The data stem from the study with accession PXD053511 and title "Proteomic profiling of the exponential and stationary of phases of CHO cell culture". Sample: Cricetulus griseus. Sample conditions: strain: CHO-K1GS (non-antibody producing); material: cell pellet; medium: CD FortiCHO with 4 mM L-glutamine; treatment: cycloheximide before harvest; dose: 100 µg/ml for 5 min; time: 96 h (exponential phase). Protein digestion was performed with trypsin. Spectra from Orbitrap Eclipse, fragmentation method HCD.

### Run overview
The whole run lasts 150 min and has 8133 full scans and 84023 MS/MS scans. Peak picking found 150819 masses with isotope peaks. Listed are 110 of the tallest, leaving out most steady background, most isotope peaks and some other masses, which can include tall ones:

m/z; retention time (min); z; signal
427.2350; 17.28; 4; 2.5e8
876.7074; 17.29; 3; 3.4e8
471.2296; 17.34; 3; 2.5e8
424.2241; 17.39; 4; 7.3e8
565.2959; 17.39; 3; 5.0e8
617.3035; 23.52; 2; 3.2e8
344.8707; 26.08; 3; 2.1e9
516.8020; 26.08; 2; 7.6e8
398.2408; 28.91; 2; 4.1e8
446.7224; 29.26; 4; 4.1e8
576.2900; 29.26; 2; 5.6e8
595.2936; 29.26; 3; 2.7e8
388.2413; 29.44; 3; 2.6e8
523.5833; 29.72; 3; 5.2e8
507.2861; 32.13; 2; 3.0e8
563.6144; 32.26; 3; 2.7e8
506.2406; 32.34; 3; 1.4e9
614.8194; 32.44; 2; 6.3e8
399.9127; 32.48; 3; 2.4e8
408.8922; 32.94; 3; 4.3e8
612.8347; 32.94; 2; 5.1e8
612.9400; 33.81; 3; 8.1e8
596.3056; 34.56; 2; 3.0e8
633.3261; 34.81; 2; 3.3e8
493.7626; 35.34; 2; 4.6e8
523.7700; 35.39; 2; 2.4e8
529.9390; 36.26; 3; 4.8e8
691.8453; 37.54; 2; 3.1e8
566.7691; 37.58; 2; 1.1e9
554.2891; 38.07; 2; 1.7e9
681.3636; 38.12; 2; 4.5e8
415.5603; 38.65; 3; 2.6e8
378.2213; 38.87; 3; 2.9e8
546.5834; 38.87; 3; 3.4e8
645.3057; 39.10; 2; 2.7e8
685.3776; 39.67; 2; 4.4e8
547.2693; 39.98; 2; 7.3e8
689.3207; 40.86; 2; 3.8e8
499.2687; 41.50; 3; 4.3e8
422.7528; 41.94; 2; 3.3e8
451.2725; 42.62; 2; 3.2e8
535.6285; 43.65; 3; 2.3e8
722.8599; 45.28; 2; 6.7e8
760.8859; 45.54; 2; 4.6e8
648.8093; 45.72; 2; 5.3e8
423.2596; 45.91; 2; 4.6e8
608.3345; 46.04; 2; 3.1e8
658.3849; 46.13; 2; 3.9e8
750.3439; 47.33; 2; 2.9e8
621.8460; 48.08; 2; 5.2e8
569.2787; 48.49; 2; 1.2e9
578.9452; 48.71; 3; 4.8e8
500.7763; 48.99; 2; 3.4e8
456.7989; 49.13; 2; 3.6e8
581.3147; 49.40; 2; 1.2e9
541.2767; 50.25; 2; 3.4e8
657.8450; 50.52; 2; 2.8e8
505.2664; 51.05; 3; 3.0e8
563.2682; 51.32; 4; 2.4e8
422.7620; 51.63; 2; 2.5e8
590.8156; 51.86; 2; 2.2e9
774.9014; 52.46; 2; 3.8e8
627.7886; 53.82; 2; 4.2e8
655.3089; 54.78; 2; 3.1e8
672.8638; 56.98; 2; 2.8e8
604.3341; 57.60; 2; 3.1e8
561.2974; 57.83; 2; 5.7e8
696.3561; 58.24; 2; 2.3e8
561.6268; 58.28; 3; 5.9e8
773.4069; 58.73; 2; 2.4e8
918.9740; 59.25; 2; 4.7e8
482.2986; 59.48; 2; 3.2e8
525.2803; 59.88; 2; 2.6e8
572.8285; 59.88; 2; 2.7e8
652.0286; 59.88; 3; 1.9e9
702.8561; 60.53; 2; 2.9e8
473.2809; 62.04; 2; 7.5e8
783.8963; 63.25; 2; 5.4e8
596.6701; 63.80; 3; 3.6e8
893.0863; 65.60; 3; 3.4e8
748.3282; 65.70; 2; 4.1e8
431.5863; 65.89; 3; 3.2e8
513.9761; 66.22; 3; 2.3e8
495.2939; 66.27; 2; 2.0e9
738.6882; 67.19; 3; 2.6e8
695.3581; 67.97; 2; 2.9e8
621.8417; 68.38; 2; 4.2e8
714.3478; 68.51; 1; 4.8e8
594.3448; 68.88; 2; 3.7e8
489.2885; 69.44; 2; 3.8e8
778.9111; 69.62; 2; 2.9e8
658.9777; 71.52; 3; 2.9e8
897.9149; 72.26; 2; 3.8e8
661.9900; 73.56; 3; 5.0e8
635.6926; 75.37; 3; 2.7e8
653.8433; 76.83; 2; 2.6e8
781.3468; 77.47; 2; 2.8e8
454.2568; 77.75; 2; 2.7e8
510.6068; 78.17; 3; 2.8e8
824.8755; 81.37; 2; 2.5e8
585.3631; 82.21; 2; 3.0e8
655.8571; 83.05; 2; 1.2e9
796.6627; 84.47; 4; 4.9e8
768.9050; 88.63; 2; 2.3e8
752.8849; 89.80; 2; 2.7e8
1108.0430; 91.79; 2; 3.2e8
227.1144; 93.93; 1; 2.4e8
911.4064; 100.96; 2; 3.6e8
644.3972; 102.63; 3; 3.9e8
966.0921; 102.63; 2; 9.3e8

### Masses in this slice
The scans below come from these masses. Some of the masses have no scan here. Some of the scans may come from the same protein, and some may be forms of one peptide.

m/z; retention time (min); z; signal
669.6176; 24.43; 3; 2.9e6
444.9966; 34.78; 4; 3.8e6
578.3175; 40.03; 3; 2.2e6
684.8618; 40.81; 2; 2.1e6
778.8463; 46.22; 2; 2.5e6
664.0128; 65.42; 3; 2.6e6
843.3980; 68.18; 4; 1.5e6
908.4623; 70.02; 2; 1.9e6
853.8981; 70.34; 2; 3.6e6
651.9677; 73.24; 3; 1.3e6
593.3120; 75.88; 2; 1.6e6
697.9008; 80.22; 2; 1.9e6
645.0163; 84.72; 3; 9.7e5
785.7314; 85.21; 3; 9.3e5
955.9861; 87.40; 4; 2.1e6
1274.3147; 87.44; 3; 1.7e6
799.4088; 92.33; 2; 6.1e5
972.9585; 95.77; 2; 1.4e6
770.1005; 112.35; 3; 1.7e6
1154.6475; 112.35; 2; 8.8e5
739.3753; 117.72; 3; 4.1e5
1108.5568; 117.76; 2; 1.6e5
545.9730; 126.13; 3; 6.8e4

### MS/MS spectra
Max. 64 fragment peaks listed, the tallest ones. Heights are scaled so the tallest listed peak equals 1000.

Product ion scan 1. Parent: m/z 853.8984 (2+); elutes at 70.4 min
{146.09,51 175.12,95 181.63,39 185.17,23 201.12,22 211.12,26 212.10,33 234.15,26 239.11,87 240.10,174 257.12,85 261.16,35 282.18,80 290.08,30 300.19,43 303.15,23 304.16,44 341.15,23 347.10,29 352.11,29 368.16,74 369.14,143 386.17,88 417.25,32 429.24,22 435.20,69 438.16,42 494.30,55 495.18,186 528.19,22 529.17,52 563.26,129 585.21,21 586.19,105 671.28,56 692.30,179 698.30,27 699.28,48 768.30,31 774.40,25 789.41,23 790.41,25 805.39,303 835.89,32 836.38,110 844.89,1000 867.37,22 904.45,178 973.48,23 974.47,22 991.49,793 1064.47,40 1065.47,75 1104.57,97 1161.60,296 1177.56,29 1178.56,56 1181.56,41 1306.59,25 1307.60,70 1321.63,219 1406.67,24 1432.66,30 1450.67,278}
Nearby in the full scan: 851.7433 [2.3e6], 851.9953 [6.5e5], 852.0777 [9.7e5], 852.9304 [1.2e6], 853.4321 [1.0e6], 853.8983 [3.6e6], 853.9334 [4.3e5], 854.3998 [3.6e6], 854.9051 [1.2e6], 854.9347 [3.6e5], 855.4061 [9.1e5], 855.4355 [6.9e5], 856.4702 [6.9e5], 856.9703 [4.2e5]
Plausible peptides:
1) QQEC(+57.02)GISVLEQMER, 99%
From: Evolutionarily conserved signaling intermediate in Toll pathway, mitochondrial (Ecsit, G3H694)
What each peak is:
* 175.12 = y1
* 201.12 = internal-IS
* 239.11 = b2-H2O
* 240.10 = b2-NH3
* 257.12 = b2
* 282.18 = internal-ISV-H2O
* 290.08 = internal-EC(+57.02)
* 300.19 = internal-ISV
* 304.16 = y2
* 347.10 = internal-EC(+57.02)G
* 368.16 = b3-H2O
* 369.14 = b3-NH3
* 386.17 = b3
* 429.24 = internal-SVLE
* 435.20 = y3
* 528.19 = b4-H2O
* 529.17 = b4-NH3
* 563.26 = y4
* 585.21 = b5-H2O
* 586.19 = b5-NH3
* 692.30 = y5
* 698.30 = b6-H2O
* 699.28 = b6-NH3
* 805.39 = y6
* 844.89 = parent-H2O 2+
* 904.45 = y7
* 973.48 = y8-H2O
* 974.47 = y8-NH3
* 991.49 = y8
* 1104.57 = y9
* 1161.60 = y10
* 1321.63 = y11
* 1432.66 = y12-H2O
* 1450.67 = y12

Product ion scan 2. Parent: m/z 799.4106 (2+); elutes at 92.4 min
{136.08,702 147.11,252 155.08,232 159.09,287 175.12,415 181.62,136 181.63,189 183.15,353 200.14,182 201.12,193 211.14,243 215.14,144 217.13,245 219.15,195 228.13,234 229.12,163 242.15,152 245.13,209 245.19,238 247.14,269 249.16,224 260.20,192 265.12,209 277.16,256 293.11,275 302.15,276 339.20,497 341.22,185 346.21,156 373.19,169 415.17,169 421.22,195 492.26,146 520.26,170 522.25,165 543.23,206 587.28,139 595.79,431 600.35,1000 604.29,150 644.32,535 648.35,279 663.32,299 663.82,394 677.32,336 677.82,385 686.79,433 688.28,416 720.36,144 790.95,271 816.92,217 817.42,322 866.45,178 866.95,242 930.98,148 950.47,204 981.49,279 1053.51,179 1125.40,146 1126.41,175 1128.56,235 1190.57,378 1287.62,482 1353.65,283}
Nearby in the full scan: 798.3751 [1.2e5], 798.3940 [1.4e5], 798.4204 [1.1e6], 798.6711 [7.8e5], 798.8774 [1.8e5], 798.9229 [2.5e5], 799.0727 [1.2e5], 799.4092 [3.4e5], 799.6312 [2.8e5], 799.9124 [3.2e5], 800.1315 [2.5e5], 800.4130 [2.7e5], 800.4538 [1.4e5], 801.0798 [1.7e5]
Plausible peptides: unknown

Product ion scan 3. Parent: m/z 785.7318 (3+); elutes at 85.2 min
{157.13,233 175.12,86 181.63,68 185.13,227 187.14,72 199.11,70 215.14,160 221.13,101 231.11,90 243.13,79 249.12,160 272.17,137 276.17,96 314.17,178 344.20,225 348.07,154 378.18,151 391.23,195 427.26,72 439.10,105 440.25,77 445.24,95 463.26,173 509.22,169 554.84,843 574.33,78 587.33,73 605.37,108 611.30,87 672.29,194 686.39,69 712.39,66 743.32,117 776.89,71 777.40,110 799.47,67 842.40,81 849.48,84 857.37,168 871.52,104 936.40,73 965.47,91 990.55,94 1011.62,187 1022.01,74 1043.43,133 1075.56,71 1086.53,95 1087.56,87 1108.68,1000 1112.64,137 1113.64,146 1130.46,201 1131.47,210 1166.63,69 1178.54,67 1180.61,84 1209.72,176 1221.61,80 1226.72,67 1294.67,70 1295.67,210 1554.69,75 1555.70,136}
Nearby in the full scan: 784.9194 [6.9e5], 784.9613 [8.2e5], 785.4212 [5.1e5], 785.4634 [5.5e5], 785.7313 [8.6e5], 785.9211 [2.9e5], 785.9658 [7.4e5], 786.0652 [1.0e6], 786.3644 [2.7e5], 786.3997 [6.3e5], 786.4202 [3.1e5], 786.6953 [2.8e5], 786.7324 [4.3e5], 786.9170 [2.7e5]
Plausible peptides:
1) ALELFVKPDVLSGENAYMC(+57.02)AK, 99%
From: ubiquitinyl hydrolase 1 (Usp36, G3H3E7)
What each peak is:
* 157.13 = a2
* 185.13 = b2
* 314.17 = b3
* 378.18 = y3
* 427.26 = b4
* 440.25 = internal-VKPD
* 509.22 = y4
* 574.33 = b5
* 672.29 = y5
* 743.32 = y6
* 857.37 = y7
* 1043.43 = y9
* 1112.64 = b10
* 1113.64 = b10 isotope
* 1130.46 = y10
* 1131.47 = y10 isotope
* 1554.69 = y14
* 1555.70 = y14 isotope
Likely interfering peptide: FTITPPTAQVVGVLK/2 at m/z 785.97, with b2 249.12, b4 463.26, y10 1011.62, y11 1108.68, y12 1209.72

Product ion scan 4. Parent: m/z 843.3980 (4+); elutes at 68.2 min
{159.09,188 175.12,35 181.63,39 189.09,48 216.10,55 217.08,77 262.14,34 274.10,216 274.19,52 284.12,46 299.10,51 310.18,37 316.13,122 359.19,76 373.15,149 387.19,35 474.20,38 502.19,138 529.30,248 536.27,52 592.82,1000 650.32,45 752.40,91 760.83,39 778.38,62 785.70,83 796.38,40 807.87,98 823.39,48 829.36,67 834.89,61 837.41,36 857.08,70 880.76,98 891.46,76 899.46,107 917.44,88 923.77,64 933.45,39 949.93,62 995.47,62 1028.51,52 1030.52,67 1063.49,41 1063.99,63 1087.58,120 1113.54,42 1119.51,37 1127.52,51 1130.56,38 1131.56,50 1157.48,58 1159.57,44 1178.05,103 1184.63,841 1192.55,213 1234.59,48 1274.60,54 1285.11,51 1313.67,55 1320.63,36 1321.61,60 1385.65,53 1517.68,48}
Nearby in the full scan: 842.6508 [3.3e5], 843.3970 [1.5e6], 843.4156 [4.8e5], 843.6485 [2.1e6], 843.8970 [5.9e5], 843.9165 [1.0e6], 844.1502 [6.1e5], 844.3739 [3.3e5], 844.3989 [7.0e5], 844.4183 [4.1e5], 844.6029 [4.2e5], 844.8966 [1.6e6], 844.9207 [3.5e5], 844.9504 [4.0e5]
Plausible peptides:
1) SEGLSQEATLTQNILQHGC(+57.02)SPADHYETEVR, 99%
From: ubiquitinyl hydrolase 1 (Usp36, G3H3E7)
What each peak is:
* 175.12 = y1
* 189.09 = a2
* 217.08 = b2
* 274.10 = b3
* 274.19 = y2
* 284.12 = internal-PAD
* 359.19 = a4
* 387.19 = b4
* 760.83 = y13 2+
* 778.38 = y6-H2O
* 785.70 = y20 3+
* 796.38 = y6
* 823.39 = y21 3+
* 829.36 = y14 2+
* 857.08 = y22 3+
* 880.76 = y23 3+
* 923.77 = y24 3+
* 933.45 = y7
* 949.93 = y16 2+
* 995.47 = y26 3+
* 1063.49 = y18 2+
* 1063.99 = y18 2+ isotope
* 1119.51 = y9
* 1127.52 = y19 2+
* 1178.05 = y20 2+
* 1234.59 = y21 2+
* 1285.11 = y22 2+
* 1320.63 = y23 2+

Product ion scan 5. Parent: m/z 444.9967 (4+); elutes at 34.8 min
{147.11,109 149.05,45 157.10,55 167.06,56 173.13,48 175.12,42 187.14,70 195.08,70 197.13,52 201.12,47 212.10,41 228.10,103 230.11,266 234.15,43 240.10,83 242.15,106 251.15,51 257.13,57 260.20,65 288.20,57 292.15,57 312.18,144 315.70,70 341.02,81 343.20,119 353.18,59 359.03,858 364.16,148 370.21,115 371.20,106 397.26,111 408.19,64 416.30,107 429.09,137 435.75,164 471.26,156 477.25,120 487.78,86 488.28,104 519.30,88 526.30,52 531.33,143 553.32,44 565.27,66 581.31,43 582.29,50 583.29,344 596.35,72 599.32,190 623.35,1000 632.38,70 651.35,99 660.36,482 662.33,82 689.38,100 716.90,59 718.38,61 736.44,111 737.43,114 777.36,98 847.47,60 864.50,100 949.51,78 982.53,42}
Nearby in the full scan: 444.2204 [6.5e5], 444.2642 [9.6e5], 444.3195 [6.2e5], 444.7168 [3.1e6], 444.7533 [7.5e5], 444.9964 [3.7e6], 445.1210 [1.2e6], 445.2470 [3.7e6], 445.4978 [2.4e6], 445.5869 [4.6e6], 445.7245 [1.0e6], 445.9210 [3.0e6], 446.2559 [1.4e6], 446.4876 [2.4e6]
Plausible peptides:
1) VGSTLPSRPSVIPDHSK, 99%
From: ubiquitinyl hydrolase 1 (Usp36, G3H3E7)
What each peak is:
* 147.11 = y1
* 157.10 = b2
* 234.15 = y2
* 292.15 = y5 2+
* 371.20 = y3
* 565.27 = y5-H2O
* 583.29 = y5
* 651.35 = y12-H2O 2+
* 660.36 = y12 2+
* 716.90 = y13 2+
* 982.53 = b10
Likely interfering peptide: TQIQQLPEHIK/3 at m/z 445.59, with b2 230.11, y2 260.20, b3 343.20, y3 397.26, b4 471.26, y4 526.30, b5 599.32, y5 623.35, y6 736.44, y7 864.50

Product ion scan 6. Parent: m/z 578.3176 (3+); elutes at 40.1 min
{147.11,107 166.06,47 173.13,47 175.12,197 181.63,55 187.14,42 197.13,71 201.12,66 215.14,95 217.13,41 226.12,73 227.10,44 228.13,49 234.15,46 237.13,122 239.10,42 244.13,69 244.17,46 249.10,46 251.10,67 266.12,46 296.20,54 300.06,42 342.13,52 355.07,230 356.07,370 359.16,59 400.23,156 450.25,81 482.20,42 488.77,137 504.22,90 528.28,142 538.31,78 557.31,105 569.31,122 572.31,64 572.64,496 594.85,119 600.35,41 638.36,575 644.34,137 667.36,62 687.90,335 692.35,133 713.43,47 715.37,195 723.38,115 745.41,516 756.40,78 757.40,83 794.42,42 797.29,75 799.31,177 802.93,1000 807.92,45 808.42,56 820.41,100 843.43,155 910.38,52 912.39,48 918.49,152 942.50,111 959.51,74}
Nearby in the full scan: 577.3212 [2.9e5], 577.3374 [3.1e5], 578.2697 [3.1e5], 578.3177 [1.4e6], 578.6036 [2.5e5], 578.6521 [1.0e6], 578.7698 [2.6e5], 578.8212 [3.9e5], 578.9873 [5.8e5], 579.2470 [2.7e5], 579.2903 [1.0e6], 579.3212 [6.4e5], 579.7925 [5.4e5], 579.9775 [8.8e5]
Plausible peptides:
1) KDDVSLVPRPPEPQR, 99%
From: Evolutionarily conserved signaling intermediate in Toll pathway, mitochondrial (Ecsit, G3H694)
What each peak is:
* 173.13 = internal-SL-CO
* 175.12 = y1
* 197.13 = internal-VP
* 201.12 = internal-SL
* 226.12 = b2-H2O
* 227.10 = b2-NH3
* 244.13 = b2
* 342.13 = b3-NH3
* 359.16 = b3
* 400.23 = y3
* 488.77 = y8 2+
* 538.31 = y9 2+
* 572.31 = parent-H2O 3+
* 572.64 = parent-NH3 3+
* 594.85 = y10 2+
* 638.36 = y11 2+
* 667.36 = b12 2+
* 687.90 = y12 2+
* 723.38 = y6
* 745.41 = y13 2+
* 757.40 = b7
* 794.42 = y14-NH3 2+
* 802.93 = y14 2+
* 959.51 = y8-NH3

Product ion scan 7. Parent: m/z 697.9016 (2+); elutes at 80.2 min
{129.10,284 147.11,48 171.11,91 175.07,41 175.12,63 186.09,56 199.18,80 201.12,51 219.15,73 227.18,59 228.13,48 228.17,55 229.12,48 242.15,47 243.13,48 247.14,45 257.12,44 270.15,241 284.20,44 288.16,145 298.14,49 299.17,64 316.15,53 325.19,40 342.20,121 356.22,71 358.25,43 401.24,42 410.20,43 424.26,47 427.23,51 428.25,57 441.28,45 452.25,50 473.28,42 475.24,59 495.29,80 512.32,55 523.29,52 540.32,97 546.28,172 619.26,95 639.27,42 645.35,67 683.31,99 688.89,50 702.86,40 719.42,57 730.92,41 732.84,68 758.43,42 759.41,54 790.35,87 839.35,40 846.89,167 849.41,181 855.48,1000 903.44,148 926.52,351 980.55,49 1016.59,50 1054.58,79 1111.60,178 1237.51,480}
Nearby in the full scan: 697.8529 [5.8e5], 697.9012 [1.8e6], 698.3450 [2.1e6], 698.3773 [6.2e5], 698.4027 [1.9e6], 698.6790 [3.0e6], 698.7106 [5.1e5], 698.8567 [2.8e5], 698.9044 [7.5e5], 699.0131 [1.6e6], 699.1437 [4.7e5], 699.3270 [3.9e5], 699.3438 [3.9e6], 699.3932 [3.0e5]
Plausible peptides:
1) LGLGQAPLVAWNR, 99%
From: ubiquitinyl hydrolase 1 (Usp36, G3H3E7)
What each peak is:
* 171.11 = b2
* 175.12 = y1
* 228.13 = internal-GLG
* 257.12 = internal-GQA
* 284.20 = b3
* 299.17 = internal-LGQ
* 428.25 = y7 2+
* 452.25 = b5-NH3
* 475.24 = y3
* 512.32 = a6
* 523.29 = b6-NH3
* 540.32 = b6
* 546.28 = y4
* 645.35 = y5
* 688.89 = parent-H2O 2+
* 758.43 = y6
* 855.48 = y7
* 926.52 = y8
* 1054.58 = y9
* 1111.60 = y10
Likely interfering peptide: SSILLDVKPWDDETDMTK/3 at m/z 698.34, with y1 147.11, b2 175.07, b3 288.16, b4 401.24, y7 839.35, y10 1237.51

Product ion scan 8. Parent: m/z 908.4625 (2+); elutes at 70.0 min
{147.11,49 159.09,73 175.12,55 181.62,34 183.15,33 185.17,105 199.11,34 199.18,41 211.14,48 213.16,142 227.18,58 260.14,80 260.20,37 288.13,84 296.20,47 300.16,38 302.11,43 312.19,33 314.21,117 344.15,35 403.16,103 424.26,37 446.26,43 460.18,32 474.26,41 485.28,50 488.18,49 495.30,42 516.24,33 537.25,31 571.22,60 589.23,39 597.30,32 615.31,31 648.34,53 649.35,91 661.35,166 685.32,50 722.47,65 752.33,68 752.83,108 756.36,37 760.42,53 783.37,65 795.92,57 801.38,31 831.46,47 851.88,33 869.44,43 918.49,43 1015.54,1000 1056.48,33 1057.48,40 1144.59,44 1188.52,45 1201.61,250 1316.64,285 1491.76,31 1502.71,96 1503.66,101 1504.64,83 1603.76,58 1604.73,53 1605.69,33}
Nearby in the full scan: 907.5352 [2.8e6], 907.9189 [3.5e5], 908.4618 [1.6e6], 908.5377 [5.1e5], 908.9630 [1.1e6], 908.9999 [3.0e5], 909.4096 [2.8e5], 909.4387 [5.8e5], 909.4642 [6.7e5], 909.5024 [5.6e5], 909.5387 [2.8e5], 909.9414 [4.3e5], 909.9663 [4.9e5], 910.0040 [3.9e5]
Plausible peptides:
1) VLTWDGEPSAVSQDAIK, 99%
From: ubiquitinyl hydrolase 1 (Usp36, G3H3E7)
What each peak is:
* 147.11 = y1
* 159.09 = imm(W)
* 185.17 = a2
* 213.16 = b2
* 260.14 = internal-TW-CO
* 260.20 = y2
* 288.13 = internal-TW
* 296.20 = b3-H2O
* 300.16 = internal-DAI
* 302.11 = internal-WD
* 314.21 = b3
* 403.16 = internal-TWD
* 446.26 = y4
* 460.18 = internal-TWDG
* 488.18 = internal-WDGE
* 516.24 = internal-LTWD
* 597.30 = b5-H2O
* 615.31 = b5
* 661.35 = y6
* 760.42 = y7
* 783.37 = b7-H2O
* 801.38 = b7
* 831.46 = y8
* 918.49 = y9
* 1015.54 = y10
* 1144.59 = y11
* 1201.61 = y12
* 1316.64 = y13
* 1502.71 = y14
* 1603.76 = y15

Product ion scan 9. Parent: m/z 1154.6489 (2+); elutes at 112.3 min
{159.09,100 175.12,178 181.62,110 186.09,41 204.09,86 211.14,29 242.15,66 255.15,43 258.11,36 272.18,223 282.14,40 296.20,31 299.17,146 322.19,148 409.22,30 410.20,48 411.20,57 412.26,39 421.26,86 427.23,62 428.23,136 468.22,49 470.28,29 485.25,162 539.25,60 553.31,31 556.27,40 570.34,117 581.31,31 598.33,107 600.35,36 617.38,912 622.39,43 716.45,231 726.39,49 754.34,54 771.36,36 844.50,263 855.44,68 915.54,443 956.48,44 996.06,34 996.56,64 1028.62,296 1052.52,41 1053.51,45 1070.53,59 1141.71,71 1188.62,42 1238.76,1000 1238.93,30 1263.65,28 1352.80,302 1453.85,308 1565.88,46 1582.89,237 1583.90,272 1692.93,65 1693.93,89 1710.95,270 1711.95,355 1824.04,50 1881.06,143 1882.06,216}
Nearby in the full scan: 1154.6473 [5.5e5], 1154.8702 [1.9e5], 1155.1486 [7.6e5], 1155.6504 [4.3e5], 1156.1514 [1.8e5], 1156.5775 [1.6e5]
Plausible peptides:
1) WIQGLQETNPILAQVPVVFR, 99%
From: Evolutionarily conserved signaling intermediate in Toll pathway, mitochondrial (Ecsit, G3H694)
What each peak is:
* 159.09 = imm(W)
* 175.12 = y1
* 186.09 = internal-QG
* 211.14 = internal-PI
* 242.15 = internal-IQ
* 258.11 = internal-QE
* 272.18 = a2
* 296.20 = internal-VPV
* 299.17 = internal-IQG
* 322.19 = y2
* 411.20 = b3-NH3
* 412.26 = internal-IQGL
* 421.26 = y3
* 427.23 = internal-QGLQ
* 428.23 = b3
* 468.22 = b4-NH3
* 485.25 = b4
* 570.34 = a5
* 581.31 = b5-NH3
* 598.33 = b5
* 600.35 = y5-NH3
* 617.38 = y5
* 622.39 = internal-PILAQV
* 716.45 = y6
* 726.39 = b6
* 844.50 = y7
* 855.44 = b7
* 915.54 = y8
* 956.48 = b8
* 996.06 = y18-H2O 2+
* 996.56 = y18-NH3 2+
* 1028.62 = y9
* 1052.52 = b9-H2O
* 1053.51 = b9-NH3
* 1070.53 = b9
* 1141.71 = y10
* 1238.76 = y11
* 1263.65 = b11-NH3
* 1352.80 = y12
* 1453.85 = y13
* 1582.89 = y14
* 1583.90 = y14 isotope
* 1692.93 = y15-H2O
* 1693.93 = y15-NH3
* 1710.95 = y15
* 1711.95 = y15 isotope
* 1824.04 = y16
* 1881.06 = y17
* 1882.06 = y17 isotope

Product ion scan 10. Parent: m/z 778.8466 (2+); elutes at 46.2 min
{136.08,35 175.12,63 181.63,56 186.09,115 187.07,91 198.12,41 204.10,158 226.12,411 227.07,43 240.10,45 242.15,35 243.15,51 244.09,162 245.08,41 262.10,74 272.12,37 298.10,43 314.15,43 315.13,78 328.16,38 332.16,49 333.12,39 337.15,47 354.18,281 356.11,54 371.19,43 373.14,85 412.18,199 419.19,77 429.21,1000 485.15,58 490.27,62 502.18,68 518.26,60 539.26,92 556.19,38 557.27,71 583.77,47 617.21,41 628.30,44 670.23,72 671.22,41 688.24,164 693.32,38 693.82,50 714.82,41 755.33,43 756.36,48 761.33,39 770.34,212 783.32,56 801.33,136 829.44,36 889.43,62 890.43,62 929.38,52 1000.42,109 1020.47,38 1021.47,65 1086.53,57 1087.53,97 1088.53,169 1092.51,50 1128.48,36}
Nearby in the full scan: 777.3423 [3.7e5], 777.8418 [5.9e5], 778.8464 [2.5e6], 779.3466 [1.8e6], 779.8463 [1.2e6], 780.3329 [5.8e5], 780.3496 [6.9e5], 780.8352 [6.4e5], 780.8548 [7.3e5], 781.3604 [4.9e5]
Plausible peptides:
1) DQEEDALQAQPQQG, 99%
From: Evolutionarily conserved signaling intermediate in Toll pathway, mitochondrial (Ecsit, G3H694)
What each peak is:
* 186.09 = y2-H2O
* 187.07 = y2-NH3
* 198.12 = internal-QP-CO
* 204.10 = y2
* 226.12 = internal-QP
* 227.07 = b2-NH3
* 242.15 = internal-LQ
* 244.09 = b2
* 245.08 = internal-ED
* 314.15 = y3-H2O
* 315.13 = y3-NH3
* 328.16 = internal-QAQ
* 332.16 = y3
* 354.18 = internal-QPQ
* 356.11 = b3-NH3
* 373.14 = b3
* 412.18 = y4-NH3
* 429.21 = y4
* 485.15 = b4-NH3
* 502.18 = b4
* 557.27 = y5
* 617.21 = b5
* 628.30 = y6
* 670.23 = b6-H2O
* 671.22 = b6-NH3
* 688.24 = b6
* 756.36 = y7
* 770.34 = parent-NH3 2+
* 783.32 = b7-H2O
* 801.33 = b7
* 929.38 = b8
* 1000.42 = b9
* 1128.48 = b10

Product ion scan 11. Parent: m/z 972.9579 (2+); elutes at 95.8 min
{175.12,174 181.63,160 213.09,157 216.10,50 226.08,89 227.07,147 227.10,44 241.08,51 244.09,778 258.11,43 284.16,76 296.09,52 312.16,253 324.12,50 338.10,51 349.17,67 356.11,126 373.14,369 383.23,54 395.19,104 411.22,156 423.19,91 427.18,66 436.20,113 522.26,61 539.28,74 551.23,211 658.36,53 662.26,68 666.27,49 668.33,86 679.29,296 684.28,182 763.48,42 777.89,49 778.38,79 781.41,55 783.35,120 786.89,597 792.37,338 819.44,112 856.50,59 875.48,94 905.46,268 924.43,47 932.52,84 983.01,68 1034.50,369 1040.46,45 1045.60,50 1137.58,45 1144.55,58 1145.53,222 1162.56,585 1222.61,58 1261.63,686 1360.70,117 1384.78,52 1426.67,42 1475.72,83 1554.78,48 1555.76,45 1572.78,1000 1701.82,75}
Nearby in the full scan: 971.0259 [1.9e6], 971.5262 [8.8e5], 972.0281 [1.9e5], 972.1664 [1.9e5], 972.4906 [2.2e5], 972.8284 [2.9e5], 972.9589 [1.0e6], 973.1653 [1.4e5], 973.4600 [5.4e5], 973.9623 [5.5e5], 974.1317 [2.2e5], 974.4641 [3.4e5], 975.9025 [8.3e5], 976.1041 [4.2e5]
Plausible peptides:
1) DQEPDVVQELLQDSSDK, 99%
From: ubiquitinyl hydrolase 1 (Usp36, G3H3E7)
What each peak is:
* 213.09 = internal-PD
* 216.10 = a2
* 226.08 = b2-H2O
* 227.07 = b2-NH3
* 227.10 = internal-EP
* 244.09 = b2
* 258.11 = internal-QE
* 312.16 = internal-PDV
* 349.17 = y3
* 356.11 = b3-NH3
* 373.14 = b3
* 411.22 = internal-PDVV
* 436.20 = y4
* 539.28 = internal-PDVVQ
* 551.23 = y5
* 662.26 = y6-NH3
* 666.27 = b6-H2O
* 668.33 = internal-PDVVQE
* 679.29 = y6
* 684.28 = b6
* 777.89 = y14-H2O 2+
* 778.38 = y14-NH3 2+
* 783.35 = b7
* 786.89 = y14 2+
* 792.37 = y7
* 905.46 = y8
* 1034.50 = y9
* 1040.46 = b9
* 1144.55 = y10-H2O
* 1145.53 = y10-NH3
* 1162.56 = y10
* 1261.63 = y11
* 1360.70 = y12
* 1475.72 = y13
* 1555.76 = y14-NH3
* 1572.78 = y14
* 1701.82 = y15
Likely interfering peptide: TQDGTGPELILPASIEFR/2 at m/z 972.51, with y1 175.12, y7 819.44, y8 932.52, y9 1045.60, y12 1384.78

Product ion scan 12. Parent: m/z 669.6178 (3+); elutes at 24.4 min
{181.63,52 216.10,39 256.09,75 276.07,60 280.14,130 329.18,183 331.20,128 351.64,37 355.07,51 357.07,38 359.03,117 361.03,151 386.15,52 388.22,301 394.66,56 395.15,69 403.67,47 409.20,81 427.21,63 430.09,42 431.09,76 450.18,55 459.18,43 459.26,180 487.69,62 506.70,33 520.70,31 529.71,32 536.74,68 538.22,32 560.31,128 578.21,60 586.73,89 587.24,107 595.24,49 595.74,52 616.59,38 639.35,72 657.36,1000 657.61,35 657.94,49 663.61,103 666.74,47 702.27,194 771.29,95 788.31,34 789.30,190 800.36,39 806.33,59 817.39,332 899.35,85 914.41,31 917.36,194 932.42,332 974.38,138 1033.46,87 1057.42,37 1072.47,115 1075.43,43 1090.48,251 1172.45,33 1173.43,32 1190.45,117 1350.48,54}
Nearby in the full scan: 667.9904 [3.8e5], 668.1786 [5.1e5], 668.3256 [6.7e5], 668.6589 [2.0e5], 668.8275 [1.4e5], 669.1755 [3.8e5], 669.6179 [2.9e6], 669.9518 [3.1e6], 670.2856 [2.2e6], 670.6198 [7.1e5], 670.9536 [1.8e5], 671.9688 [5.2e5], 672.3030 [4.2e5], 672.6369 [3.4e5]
Plausible peptides:
1) AAHFC(+57.02)DSQGTDC(+57.02)PTAGPSK, 99%
From: ubiquitinyl hydrolase 1 (Usp36, G3H3E7)
What each peak is:
* 216.10 = internal-SQ
* 276.07 = internal-C(+57.02)D
* 280.14 = b3
* 329.18 = y7 2+
* 331.20 = y3
* 351.64 = b6 2+
* 386.15 = b7-H2O 2+
* 388.22 = y4
* 395.15 = b7 2+
* 409.20 = y8 2+
* 427.21 = b4
* 450.18 = b8-H2O 2+
* 459.18 = b8 2+
* 459.26 = y5
* 487.69 = b9 2+
* 529.71 = b10-NH3 2+
* 536.74 = y11-H2O 2+
* 538.22 = b10 2+
* 560.31 = y6
* 586.73 = b11-H2O 2+
* 587.24 = b5
* 595.74 = b11 2+
* 639.35 = y7-H2O
* 657.36 = y7
* 663.61 = parent-H2O 3+
* 666.74 = b12-H2O 2+
* 702.27 = b6
* 771.29 = b7-H2O
* 789.30 = b7
* 800.36 = y8-NH3
* 817.39 = y8
* 899.35 = b8-H2O
* 914.41 = y9-H2O
* 917.36 = b8
* 932.42 = y9
* 974.38 = b9
* 1033.46 = y10
* 1057.42 = b10-H2O
* 1072.47 = y11-H2O
* 1075.43 = b10
* 1090.48 = y11
* 1172.45 = b11-H2O
* 1173.43 = b11-NH3
* 1190.45 = b11
* 1350.48 = b12

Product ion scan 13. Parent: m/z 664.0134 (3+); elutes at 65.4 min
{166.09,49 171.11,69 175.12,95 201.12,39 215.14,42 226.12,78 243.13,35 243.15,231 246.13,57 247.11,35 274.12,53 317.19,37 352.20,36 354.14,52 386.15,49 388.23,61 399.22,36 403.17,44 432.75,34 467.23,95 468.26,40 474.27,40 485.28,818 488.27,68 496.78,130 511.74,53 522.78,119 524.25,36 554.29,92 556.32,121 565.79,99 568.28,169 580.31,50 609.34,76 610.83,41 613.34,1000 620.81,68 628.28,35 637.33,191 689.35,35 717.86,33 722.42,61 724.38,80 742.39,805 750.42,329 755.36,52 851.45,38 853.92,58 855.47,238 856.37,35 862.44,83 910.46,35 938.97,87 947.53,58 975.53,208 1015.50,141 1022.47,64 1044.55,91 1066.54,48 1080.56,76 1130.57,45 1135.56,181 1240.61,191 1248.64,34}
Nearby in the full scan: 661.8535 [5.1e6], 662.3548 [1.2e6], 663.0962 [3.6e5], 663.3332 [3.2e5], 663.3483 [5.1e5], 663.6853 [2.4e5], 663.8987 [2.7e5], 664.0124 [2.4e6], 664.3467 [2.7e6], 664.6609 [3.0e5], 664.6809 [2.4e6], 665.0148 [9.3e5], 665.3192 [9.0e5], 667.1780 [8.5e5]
Plausible peptides:
1) LGIDTHLPQC(+57.02)LEGAPAAAR, 99%
From: ubiquitinyl hydrolase 1 (Usp36, G3H3E7)
What each peak is:
* 171.11 = b2
* 175.12 = y1
* 215.14 = internal-LE-CO
* 226.12 = internal-PQ
* 243.13 = internal-LE
* 243.15 = y5 2+
* 246.13 = internal-C(+57.02)L-CO
* 274.12 = internal-C(+57.02)L
* 317.19 = y3
* 352.20 = internal-THL
* 354.14 = internal-DTH
* 386.15 = internal-PQC(+57.02)
* 388.23 = y4
* 399.22 = b4
* 403.17 = internal-C(+57.02)LE
* 467.23 = internal-IDTH
* 468.26 = y5-NH3
* 485.28 = y5
* 488.27 = b9 2+
* 556.32 = y6
* 568.28 = b10 2+
* 609.34 = a6
* 613.34 = y7
* 620.81 = y12 2+
* 628.28 = internal-PQC(+57.02)LE
* 637.33 = b6
* 689.35 = b12 2+
* 717.86 = b13 2+
* 722.42 = a7
* 724.38 = y8-H2O
* 742.39 = y8
* 750.42 = b7
* 853.92 = y16 2+
* 855.47 = y9
* 910.46 = y17 2+
* 938.97 = y18 2+
* 947.53 = a9
* 975.53 = b9
* 1015.50 = y10
* 1135.56 = b10
* 1240.61 = y12
* 1248.64 = b11

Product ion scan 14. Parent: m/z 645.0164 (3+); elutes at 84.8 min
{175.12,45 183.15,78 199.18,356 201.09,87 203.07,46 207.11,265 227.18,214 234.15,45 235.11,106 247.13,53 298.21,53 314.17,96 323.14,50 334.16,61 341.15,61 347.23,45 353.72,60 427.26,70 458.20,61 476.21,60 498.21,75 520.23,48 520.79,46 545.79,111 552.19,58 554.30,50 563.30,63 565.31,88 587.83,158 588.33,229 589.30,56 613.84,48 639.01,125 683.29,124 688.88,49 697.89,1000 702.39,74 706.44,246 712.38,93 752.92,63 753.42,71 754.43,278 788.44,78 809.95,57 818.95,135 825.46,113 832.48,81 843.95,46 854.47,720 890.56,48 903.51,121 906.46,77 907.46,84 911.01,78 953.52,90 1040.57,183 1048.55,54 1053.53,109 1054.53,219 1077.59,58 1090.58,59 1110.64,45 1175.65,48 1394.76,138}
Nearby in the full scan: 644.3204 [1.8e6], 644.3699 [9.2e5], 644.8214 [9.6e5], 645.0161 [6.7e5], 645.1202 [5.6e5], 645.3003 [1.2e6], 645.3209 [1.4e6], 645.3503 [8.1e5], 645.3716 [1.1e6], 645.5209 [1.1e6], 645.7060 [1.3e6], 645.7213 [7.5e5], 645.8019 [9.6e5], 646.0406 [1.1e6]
Plausible peptides:
1) QTQATTLVHQIFGGYLR, 90%
From: ubiquitinyl hydrolase 1 (Usp36, G3H3E7)
What each peak is:
* 175.12 = y1
* 341.15 = b3-NH3
* 545.79 = y9 2+
* 565.31 = y5
* 639.01 = parent-H2O 3+
* 702.39 = y12 2+
* 712.38 = y6
* 752.92 = y13 2+
* 753.42 = y13 2+ isotope
* 788.44 = y14 2+
* 825.46 = y7
* 843.95 = y15-NH3 2+
* 953.52 = y8
* 1090.58 = y9
Likely interfering peptide: LLAELPASVHALTGVDLSK/3 at m/z 645.37, with b2 227.18, y2 234.15, b3 298.21, y3 347.23, b4 427.26, y8 832.48, y9 903.51, y10 1040.57, y14 1394.76

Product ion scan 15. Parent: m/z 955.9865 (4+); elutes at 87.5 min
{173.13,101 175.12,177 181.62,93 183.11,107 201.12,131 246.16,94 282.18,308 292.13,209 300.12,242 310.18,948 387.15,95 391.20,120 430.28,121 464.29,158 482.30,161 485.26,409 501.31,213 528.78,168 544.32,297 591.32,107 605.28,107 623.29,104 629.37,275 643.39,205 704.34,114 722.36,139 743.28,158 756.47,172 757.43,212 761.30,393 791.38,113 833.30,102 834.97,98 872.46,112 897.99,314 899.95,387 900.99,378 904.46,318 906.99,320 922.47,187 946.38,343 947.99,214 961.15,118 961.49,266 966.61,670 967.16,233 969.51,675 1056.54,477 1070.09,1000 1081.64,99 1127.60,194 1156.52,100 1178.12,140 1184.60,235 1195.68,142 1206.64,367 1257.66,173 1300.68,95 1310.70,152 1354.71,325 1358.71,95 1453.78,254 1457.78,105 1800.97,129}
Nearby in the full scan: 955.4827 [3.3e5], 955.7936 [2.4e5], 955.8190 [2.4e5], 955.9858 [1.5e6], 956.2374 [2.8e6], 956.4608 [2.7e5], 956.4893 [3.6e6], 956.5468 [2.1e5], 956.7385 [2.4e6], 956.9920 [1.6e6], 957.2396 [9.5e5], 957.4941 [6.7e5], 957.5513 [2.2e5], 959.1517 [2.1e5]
Plausible peptides:
1) VTVYQMSLPSDSTGTDPIQPHIVGIQSPDQQAALAR, 99%
From: Evolutionarily conserved signaling intermediate in Toll pathway, mitochondrial (Ecsit, G3H694)
What each peak is:
* 173.13 = a2
* 175.12 = y1
* 183.11 = b2-H2O
* 201.12 = b2
* 246.16 = y2
* 282.18 = b3-H2O
* 292.13 = internal-YQ
* 300.12 = internal-PSD
* 387.15 = internal-PSDS
* 391.20 = internal-VYQ
* 430.28 = y4
* 485.26 = y9 2+
* 501.31 = y5
* 528.78 = y10 2+
* 591.32 = b5
* 629.37 = y6
* 704.34 = b6-H2O
* 722.36 = b6
* 757.43 = y7
* 791.38 = b7-H2O
* 872.46 = y8
* 900.99 = y17 2+
* 904.46 = b8-H2O
* 922.47 = b8
* 967.16 = y28 3+
* 969.51 = y9
* 1056.54 = y10
* 1070.09 = y20 2+
* 1127.60 = y21 2+
* 1178.12 = y22 2+
* 1184.60 = y11
* 1206.64 = y23 2+
* 1300.68 = y25 2+
* 1354.71 = y13
* 1453.78 = y14
* 1800.97 = y17

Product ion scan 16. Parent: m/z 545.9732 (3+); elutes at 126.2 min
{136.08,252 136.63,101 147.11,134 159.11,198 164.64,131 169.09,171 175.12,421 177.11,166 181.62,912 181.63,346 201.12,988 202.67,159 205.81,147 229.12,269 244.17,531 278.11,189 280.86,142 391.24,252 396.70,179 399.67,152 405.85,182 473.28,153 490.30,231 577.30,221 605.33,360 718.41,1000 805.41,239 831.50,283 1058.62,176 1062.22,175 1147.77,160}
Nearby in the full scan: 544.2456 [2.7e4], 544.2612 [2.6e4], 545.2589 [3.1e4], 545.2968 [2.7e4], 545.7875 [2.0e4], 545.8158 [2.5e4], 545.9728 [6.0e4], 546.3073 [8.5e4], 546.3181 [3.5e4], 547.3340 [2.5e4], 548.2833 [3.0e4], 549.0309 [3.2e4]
Plausible peptides:
1) DLSVYNLLLDVFPK, 99%
From: Evolutionarily conserved signaling intermediate in Toll pathway, mitochondrial (Ecsit, G3H694)
What each peak is:
* 136.08 = imm(Y)
* 147.11 = y1
* 201.12 = a2
* 229.12 = b2
* 244.17 = y2
* 278.11 = internal-YN
* 391.24 = y3
* 473.28 = y4-NH3
* 490.30 = y4
* 605.33 = y5
* 718.41 = y6
* 805.41 = b7
* 831.50 = y7
* 1058.62 = y9

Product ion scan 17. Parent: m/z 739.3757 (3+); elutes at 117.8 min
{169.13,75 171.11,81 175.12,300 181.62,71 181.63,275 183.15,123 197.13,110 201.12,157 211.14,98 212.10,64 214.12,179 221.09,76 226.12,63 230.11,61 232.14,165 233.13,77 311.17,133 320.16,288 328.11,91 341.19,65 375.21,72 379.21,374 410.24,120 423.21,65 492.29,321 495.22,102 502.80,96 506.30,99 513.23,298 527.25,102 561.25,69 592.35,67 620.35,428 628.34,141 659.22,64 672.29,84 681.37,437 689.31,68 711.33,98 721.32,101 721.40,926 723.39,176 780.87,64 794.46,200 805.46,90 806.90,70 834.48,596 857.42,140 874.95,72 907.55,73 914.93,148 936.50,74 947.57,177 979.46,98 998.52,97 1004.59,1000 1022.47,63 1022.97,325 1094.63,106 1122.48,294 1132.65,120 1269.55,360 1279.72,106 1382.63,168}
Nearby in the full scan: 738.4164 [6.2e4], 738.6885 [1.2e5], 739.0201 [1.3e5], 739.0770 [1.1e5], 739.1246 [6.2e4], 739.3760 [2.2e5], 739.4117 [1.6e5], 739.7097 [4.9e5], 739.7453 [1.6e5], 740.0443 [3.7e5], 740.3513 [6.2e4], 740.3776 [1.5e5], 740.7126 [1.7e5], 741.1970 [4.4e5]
Plausible peptides:
1) YGVMPNTETEFLLTQIFGR, 99%
From: Evolutionarily conserved signaling intermediate in Toll pathway, mitochondrial (Ecsit, G3H694)
What each peak is:
* 175.12 = y1
* 212.10 = internal-PN
* 221.09 = b2
* 230.11 = internal-TQ
* 232.14 = y2
* 320.16 = b3
* 379.21 = y3
* 492.29 = y4
* 620.35 = y5
* 672.29 = internal-PNTETE
* 721.40 = y6
* 834.48 = y7
* 874.95 = y15-NH3 2+
* 947.57 = y8
* 998.52 = y17 2+
* 1094.63 = y9
* 1122.48 = b10
* 1269.55 = b11
* 1382.63 = b12

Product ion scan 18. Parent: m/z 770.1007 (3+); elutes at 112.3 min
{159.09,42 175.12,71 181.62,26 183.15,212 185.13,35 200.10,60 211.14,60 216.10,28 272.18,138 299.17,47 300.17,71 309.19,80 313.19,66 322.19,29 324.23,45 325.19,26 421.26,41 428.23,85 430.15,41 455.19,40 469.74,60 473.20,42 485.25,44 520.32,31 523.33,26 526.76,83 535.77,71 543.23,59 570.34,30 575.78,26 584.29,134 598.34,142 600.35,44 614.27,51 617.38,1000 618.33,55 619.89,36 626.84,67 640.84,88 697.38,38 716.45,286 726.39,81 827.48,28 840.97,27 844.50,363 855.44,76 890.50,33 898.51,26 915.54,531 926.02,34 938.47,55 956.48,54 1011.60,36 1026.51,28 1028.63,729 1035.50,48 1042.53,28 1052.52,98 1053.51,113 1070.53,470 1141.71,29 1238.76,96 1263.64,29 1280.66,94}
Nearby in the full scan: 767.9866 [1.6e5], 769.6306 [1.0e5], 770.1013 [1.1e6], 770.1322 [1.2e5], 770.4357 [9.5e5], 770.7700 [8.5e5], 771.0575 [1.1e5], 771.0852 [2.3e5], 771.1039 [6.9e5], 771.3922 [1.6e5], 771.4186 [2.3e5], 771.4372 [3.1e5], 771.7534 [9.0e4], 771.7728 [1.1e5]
Same neutral mass as scan 9, at another charge and at about the same time. Recurring here: scan 9's y3, y5, y6, y7, y8, y9, y10 and y11.
Plausible peptides:
1) WIQGLQETNPILAQVPVVFR, 99%
From: Evolutionarily conserved signaling intermediate in Toll pathway, mitochondrial (Ecsit, G3H694)
What each peak is:
* 159.09 = imm(W)
* 175.12 = y1
* 183.15 = internal-PI-CO
* 185.13 = internal-LA
* 200.10 = internal-AQ
* 211.14 = internal-PI
* 216.10 = internal-TN
* 272.18 = a2
* 299.17 = internal-IQG
* 300.17 = b2
* 309.19 = y5 2+
* 313.19 = internal-LAQ
* 322.19 = y2
* 324.23 = internal-PIL
* 325.19 = internal-NPI
* 421.26 = y3
* 428.23 = b3
* 473.20 = internal-QETN
* 485.25 = b4
* 520.32 = y4
* 523.33 = internal-PILAQ
* 570.34 = a5
* 598.34 = b5
* 600.35 = y5-NH3
* 617.38 = y5
* 619.89 = y11 2+
* 716.45 = y6
* 726.39 = b6
* 827.48 = y7-NH3
* 844.50 = y7
* 855.44 = b7
* 898.51 = y8-NH3
* 915.54 = y8
* 938.47 = b8-H2O
* 956.48 = b8
* 1011.60 = y9-NH3
* 1028.63 = y9
* 1042.53 = a9
* 1052.52 = b9-H2O
* 1053.51 = b9-NH3
* 1070.53 = b9
* 1141.71 = y10
* 1238.76 = y11
* 1263.64 = b11-NH3
* 1280.66 = b11

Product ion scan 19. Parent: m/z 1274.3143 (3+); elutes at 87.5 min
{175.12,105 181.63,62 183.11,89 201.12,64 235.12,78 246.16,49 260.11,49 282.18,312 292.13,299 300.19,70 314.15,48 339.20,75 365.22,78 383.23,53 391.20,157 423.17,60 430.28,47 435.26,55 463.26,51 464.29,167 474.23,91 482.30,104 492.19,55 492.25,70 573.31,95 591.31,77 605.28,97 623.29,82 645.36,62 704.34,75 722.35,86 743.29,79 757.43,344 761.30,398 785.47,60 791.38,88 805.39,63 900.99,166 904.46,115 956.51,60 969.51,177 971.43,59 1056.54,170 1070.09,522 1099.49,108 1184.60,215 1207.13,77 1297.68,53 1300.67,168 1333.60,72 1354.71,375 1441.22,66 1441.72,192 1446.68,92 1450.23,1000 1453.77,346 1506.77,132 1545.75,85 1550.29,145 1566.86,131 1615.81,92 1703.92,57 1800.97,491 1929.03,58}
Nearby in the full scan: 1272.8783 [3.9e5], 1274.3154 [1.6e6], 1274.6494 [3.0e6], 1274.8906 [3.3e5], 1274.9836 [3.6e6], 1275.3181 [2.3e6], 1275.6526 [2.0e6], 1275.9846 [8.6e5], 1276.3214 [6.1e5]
Same neutral mass as scan 15, in a different charge state and at about the same time. Recurring here: scan 15's y10, y11, y13, y14, y17, y17 2+, y20 2+ and y25 2+.
Plausible peptides:
1) VTVYQMSLPSDSTGTDPIQPHIVGIQSPDQQAALAR, 99%
From: Evolutionarily conserved signaling intermediate in Toll pathway, mitochondrial (Ecsit, G3H694)
What each peak is:
* 175.12 = y1
* 183.11 = b2-H2O
* 201.12 = b2
* 235.12 = internal-PH
* 246.16 = y2
* 260.11 = internal-QM
* 282.18 = b3-H2O
* 292.13 = internal-YQ
* 300.19 = b3
* 339.20 = internal-PIQ
* 391.20 = internal-VYQ
* 423.17 = internal-YQM
* 430.28 = y4
* 435.26 = a4
* 463.26 = b4
* 492.25 = internal-TVYQ
* 573.31 = b5-H2O
* 591.31 = b5
* 704.34 = b6-H2O
* 722.35 = b6
* 757.43 = y7
* 791.38 = b7-H2O
* 900.99 = y17 2+
* 904.46 = b8-H2O
* 956.51 = y18-NH3 2+
* 969.51 = y9
* 1056.54 = y10
* 1070.09 = y20 2+
* 1184.60 = y11
* 1297.68 = y12
* 1300.67 = y25 2+
* 1354.71 = y13
* 1441.22 = y28-H2O 2+
* 1441.72 = y28-NH3 2+
* 1450.23 = y28 2+
* 1453.77 = y14
* 1506.77 = y29 2+
* 1550.29 = y30 2+
* 1566.86 = y15
* 1615.81 = y31 2+
* 1703.92 = y16
* 1800.97 = y17
* 1929.03 = y18

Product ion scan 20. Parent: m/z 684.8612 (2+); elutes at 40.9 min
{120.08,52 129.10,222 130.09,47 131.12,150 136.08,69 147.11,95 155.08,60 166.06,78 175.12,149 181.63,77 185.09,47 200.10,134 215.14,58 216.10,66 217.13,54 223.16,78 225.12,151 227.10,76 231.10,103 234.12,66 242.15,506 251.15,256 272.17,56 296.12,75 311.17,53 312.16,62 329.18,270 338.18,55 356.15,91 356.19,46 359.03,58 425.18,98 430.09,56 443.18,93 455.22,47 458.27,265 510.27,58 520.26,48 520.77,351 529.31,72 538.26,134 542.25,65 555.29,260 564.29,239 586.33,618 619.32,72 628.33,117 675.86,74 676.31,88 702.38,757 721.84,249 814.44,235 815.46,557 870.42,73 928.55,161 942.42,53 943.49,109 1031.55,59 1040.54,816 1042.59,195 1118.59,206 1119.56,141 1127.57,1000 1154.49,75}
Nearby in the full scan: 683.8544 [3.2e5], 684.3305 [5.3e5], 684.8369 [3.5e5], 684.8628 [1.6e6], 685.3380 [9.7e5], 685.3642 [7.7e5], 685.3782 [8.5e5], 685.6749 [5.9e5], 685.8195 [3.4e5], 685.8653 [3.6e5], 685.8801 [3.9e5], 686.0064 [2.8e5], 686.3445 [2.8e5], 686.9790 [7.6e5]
Plausible peptides:
1) LQSPEEVGAPVSR, 99%
From: ubiquitinyl hydrolase 1 (Usp36, G3H3E7)
What each peak is:
* 175.12 = y1
* 185.09 = internal-SP
* 216.10 = internal-QS
* 225.12 = b2-NH3
* 227.10 = internal-PE
* 242.15 = b2
* 311.17 = b3-H2O
* 312.16 = b3-NH3
* 329.18 = b3
* 356.15 = internal-PEE
* 443.18 = internal-SPEE
* 455.22 = internal-PEEV
* 458.27 = y4
* 520.77 = y10 2+
* 529.31 = y5
* 564.29 = y11 2+
* 586.33 = y6
* 619.32 = y12-H2O 2+
* 814.44 = y8
* 943.49 = y9
* 1040.54 = y10
* 1127.57 = y11

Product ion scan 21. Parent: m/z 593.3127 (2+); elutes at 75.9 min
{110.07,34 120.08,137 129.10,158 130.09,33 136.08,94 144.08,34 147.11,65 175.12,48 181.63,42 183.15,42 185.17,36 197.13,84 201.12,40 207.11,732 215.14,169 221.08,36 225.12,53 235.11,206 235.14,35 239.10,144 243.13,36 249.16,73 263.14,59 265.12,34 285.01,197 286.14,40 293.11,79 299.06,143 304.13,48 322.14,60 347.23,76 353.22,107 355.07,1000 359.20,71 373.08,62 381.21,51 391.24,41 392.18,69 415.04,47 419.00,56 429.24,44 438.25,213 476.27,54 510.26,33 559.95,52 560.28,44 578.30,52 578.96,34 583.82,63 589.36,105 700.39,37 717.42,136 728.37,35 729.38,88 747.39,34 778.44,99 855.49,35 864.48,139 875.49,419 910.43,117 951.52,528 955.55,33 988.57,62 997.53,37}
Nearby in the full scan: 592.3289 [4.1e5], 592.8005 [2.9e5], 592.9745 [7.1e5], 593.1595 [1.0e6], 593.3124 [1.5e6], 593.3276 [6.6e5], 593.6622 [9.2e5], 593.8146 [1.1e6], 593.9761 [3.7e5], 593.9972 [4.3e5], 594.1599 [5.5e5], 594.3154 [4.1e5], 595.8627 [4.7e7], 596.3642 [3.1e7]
Plausible peptides:
1) SFSFQLESLK, 99%
From: ubiquitinyl hydrolase 1 (Usp36, G3H3E7)
What each peak is:
* 120.08 = imm(F)
* 129.10 = y1-H2O
* 130.09 = y1-NH3
* 147.11 = y1
* 207.11 = a2
* 235.11 = b2
* 304.13 = b3-H2O
* 322.14 = b3
* 347.23 = y3
* 476.27 = y4
* 589.36 = y5
* 700.39 = y6-NH3
* 717.42 = y6
* 864.48 = y7
* 951.52 = y8

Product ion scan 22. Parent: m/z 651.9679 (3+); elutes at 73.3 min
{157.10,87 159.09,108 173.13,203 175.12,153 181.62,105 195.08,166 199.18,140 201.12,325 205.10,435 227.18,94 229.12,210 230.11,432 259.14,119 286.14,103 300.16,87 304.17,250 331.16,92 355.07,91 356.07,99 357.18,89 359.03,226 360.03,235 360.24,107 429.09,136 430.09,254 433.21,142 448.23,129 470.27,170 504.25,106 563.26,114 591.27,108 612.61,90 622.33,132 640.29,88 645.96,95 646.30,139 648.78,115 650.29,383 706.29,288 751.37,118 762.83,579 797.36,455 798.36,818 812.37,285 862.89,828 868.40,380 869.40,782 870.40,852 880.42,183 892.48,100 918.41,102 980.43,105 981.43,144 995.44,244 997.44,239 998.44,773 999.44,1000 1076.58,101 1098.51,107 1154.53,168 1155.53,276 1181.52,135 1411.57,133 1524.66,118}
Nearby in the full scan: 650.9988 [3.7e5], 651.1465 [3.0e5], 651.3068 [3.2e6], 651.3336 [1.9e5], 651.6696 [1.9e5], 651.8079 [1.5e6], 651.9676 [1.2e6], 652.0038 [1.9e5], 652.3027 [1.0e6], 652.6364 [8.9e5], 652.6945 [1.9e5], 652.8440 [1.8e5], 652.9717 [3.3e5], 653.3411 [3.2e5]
Plausible peptides:
1) TQTVLDDWDEEFDRGK, 99%
From: ubiquitinyl hydrolase 1 (Usp36, G3H3E7)
What each peak is:
* 159.09 = imm(W)
* 230.11 = b2
* 331.16 = b3
* 360.24 = y3
* 591.27 = y9 2+
* 622.33 = y5
* 645.96 = parent-H2O 3+
* 646.30 = parent-NH3 3+
* 648.78 = y10 2+
* 706.29 = y11 2+
* 751.37 = y6
* 762.83 = y12 2+
* 812.37 = y13 2+
* 862.89 = y14 2+
* 880.42 = y7
* 918.41 = y15-NH3 2+
* 995.44 = y8
* 1181.52 = y9
* 1411.57 = y11
* 1524.66 = y12
Likely interfering peptide: FGVEAFSDC(+57.02)LR/2 at m/z 650.81, with y1 175.12, b2 205.10, b3 304.17, b4 433.21, y3 448.23, b5 504.25, y4 563.26, y5 650.29, y6 797.36, y7 868.40, y8 997.44

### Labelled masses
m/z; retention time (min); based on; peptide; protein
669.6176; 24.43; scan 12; AAHFC(+57.02)DSQGTDC(+57.02)PTAGPSK; Usp36
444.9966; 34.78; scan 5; VGSTLPSRPSVIPDHSK; Usp36
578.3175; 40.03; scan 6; KDDVSLVPRPPEPQR; Ecsit
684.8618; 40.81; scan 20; LQSPEEVGAPVSR; Usp36
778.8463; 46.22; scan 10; DQEEDALQAQPQQG; Ecsit
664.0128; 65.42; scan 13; LGIDTHLPQC(+57.02)LEGAPAAAR; Usp36
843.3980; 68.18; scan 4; SEGLSQEATLTQNILQHGC(+57.02)SPADHYETEVR; Usp36
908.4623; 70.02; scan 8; VLTWDGEPSAVSQDAIK; Usp36
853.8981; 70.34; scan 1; QQEC(+57.02)GISVLEQMER; Ecsit
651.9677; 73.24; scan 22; TQTVLDDWDEEFDRGK; Usp36
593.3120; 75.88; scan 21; SFSFQLESLK; Usp36
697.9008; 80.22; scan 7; LGLGQAPLVAWNR; Usp36
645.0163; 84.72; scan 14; QTQATTLVHQIFGGYLR; Usp36
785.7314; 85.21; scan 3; ALELFVKPDVLSGENAYMC(+57.02)AK; Usp36
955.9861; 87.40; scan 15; VTVYQMSLPSDSTGTDPIQPHIVGIQSPDQQAALAR; Ecsit
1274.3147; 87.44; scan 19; VTVYQMSLPSDSTGTDPIQPHIVGIQSPDQQAALAR; Ecsit
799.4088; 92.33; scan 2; no label; -
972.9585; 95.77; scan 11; DQEPDVVQELLQDSSDK; Usp36
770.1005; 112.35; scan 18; WIQGLQETNPILAQVPVVFR; Ecsit
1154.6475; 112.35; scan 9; WIQGLQETNPILAQVPVVFR; Ecsit
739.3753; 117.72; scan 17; YGVMPNTETEFLLTQIFGR; Ecsit
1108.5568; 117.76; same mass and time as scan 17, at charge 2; YGVMPNTETEFLLTQIFGR; Ecsit
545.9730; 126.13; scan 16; DLSVYNLLLDVFPK; Ecsit

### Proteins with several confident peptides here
- Scans 1, 6, 9, 10, 15, 16, 17, 18 and 19: 7 peptides of Evolutionarily conserved signaling intermediate in Toll pathway, mitochondrial (Ecsit, G3H694). These scans cover residues 49-63, 125-138, 157-189, 242-277, 372-391 and 417-430 of its 430 residues.
- Scans 3, 4, 5, 7, 8, 11, 12, 13, 14, 20, 21 and 22: 12 peptides of ubiquitinyl hydrolase 1 (Usp36, G3H3E7). These scans cover residues 48-57, 234-250, 284-304, 437-453, 477-489, 629-647, 820-838, 906-935, 988-1017, 1023-1039 and 1046-1061 of its 1104 residues.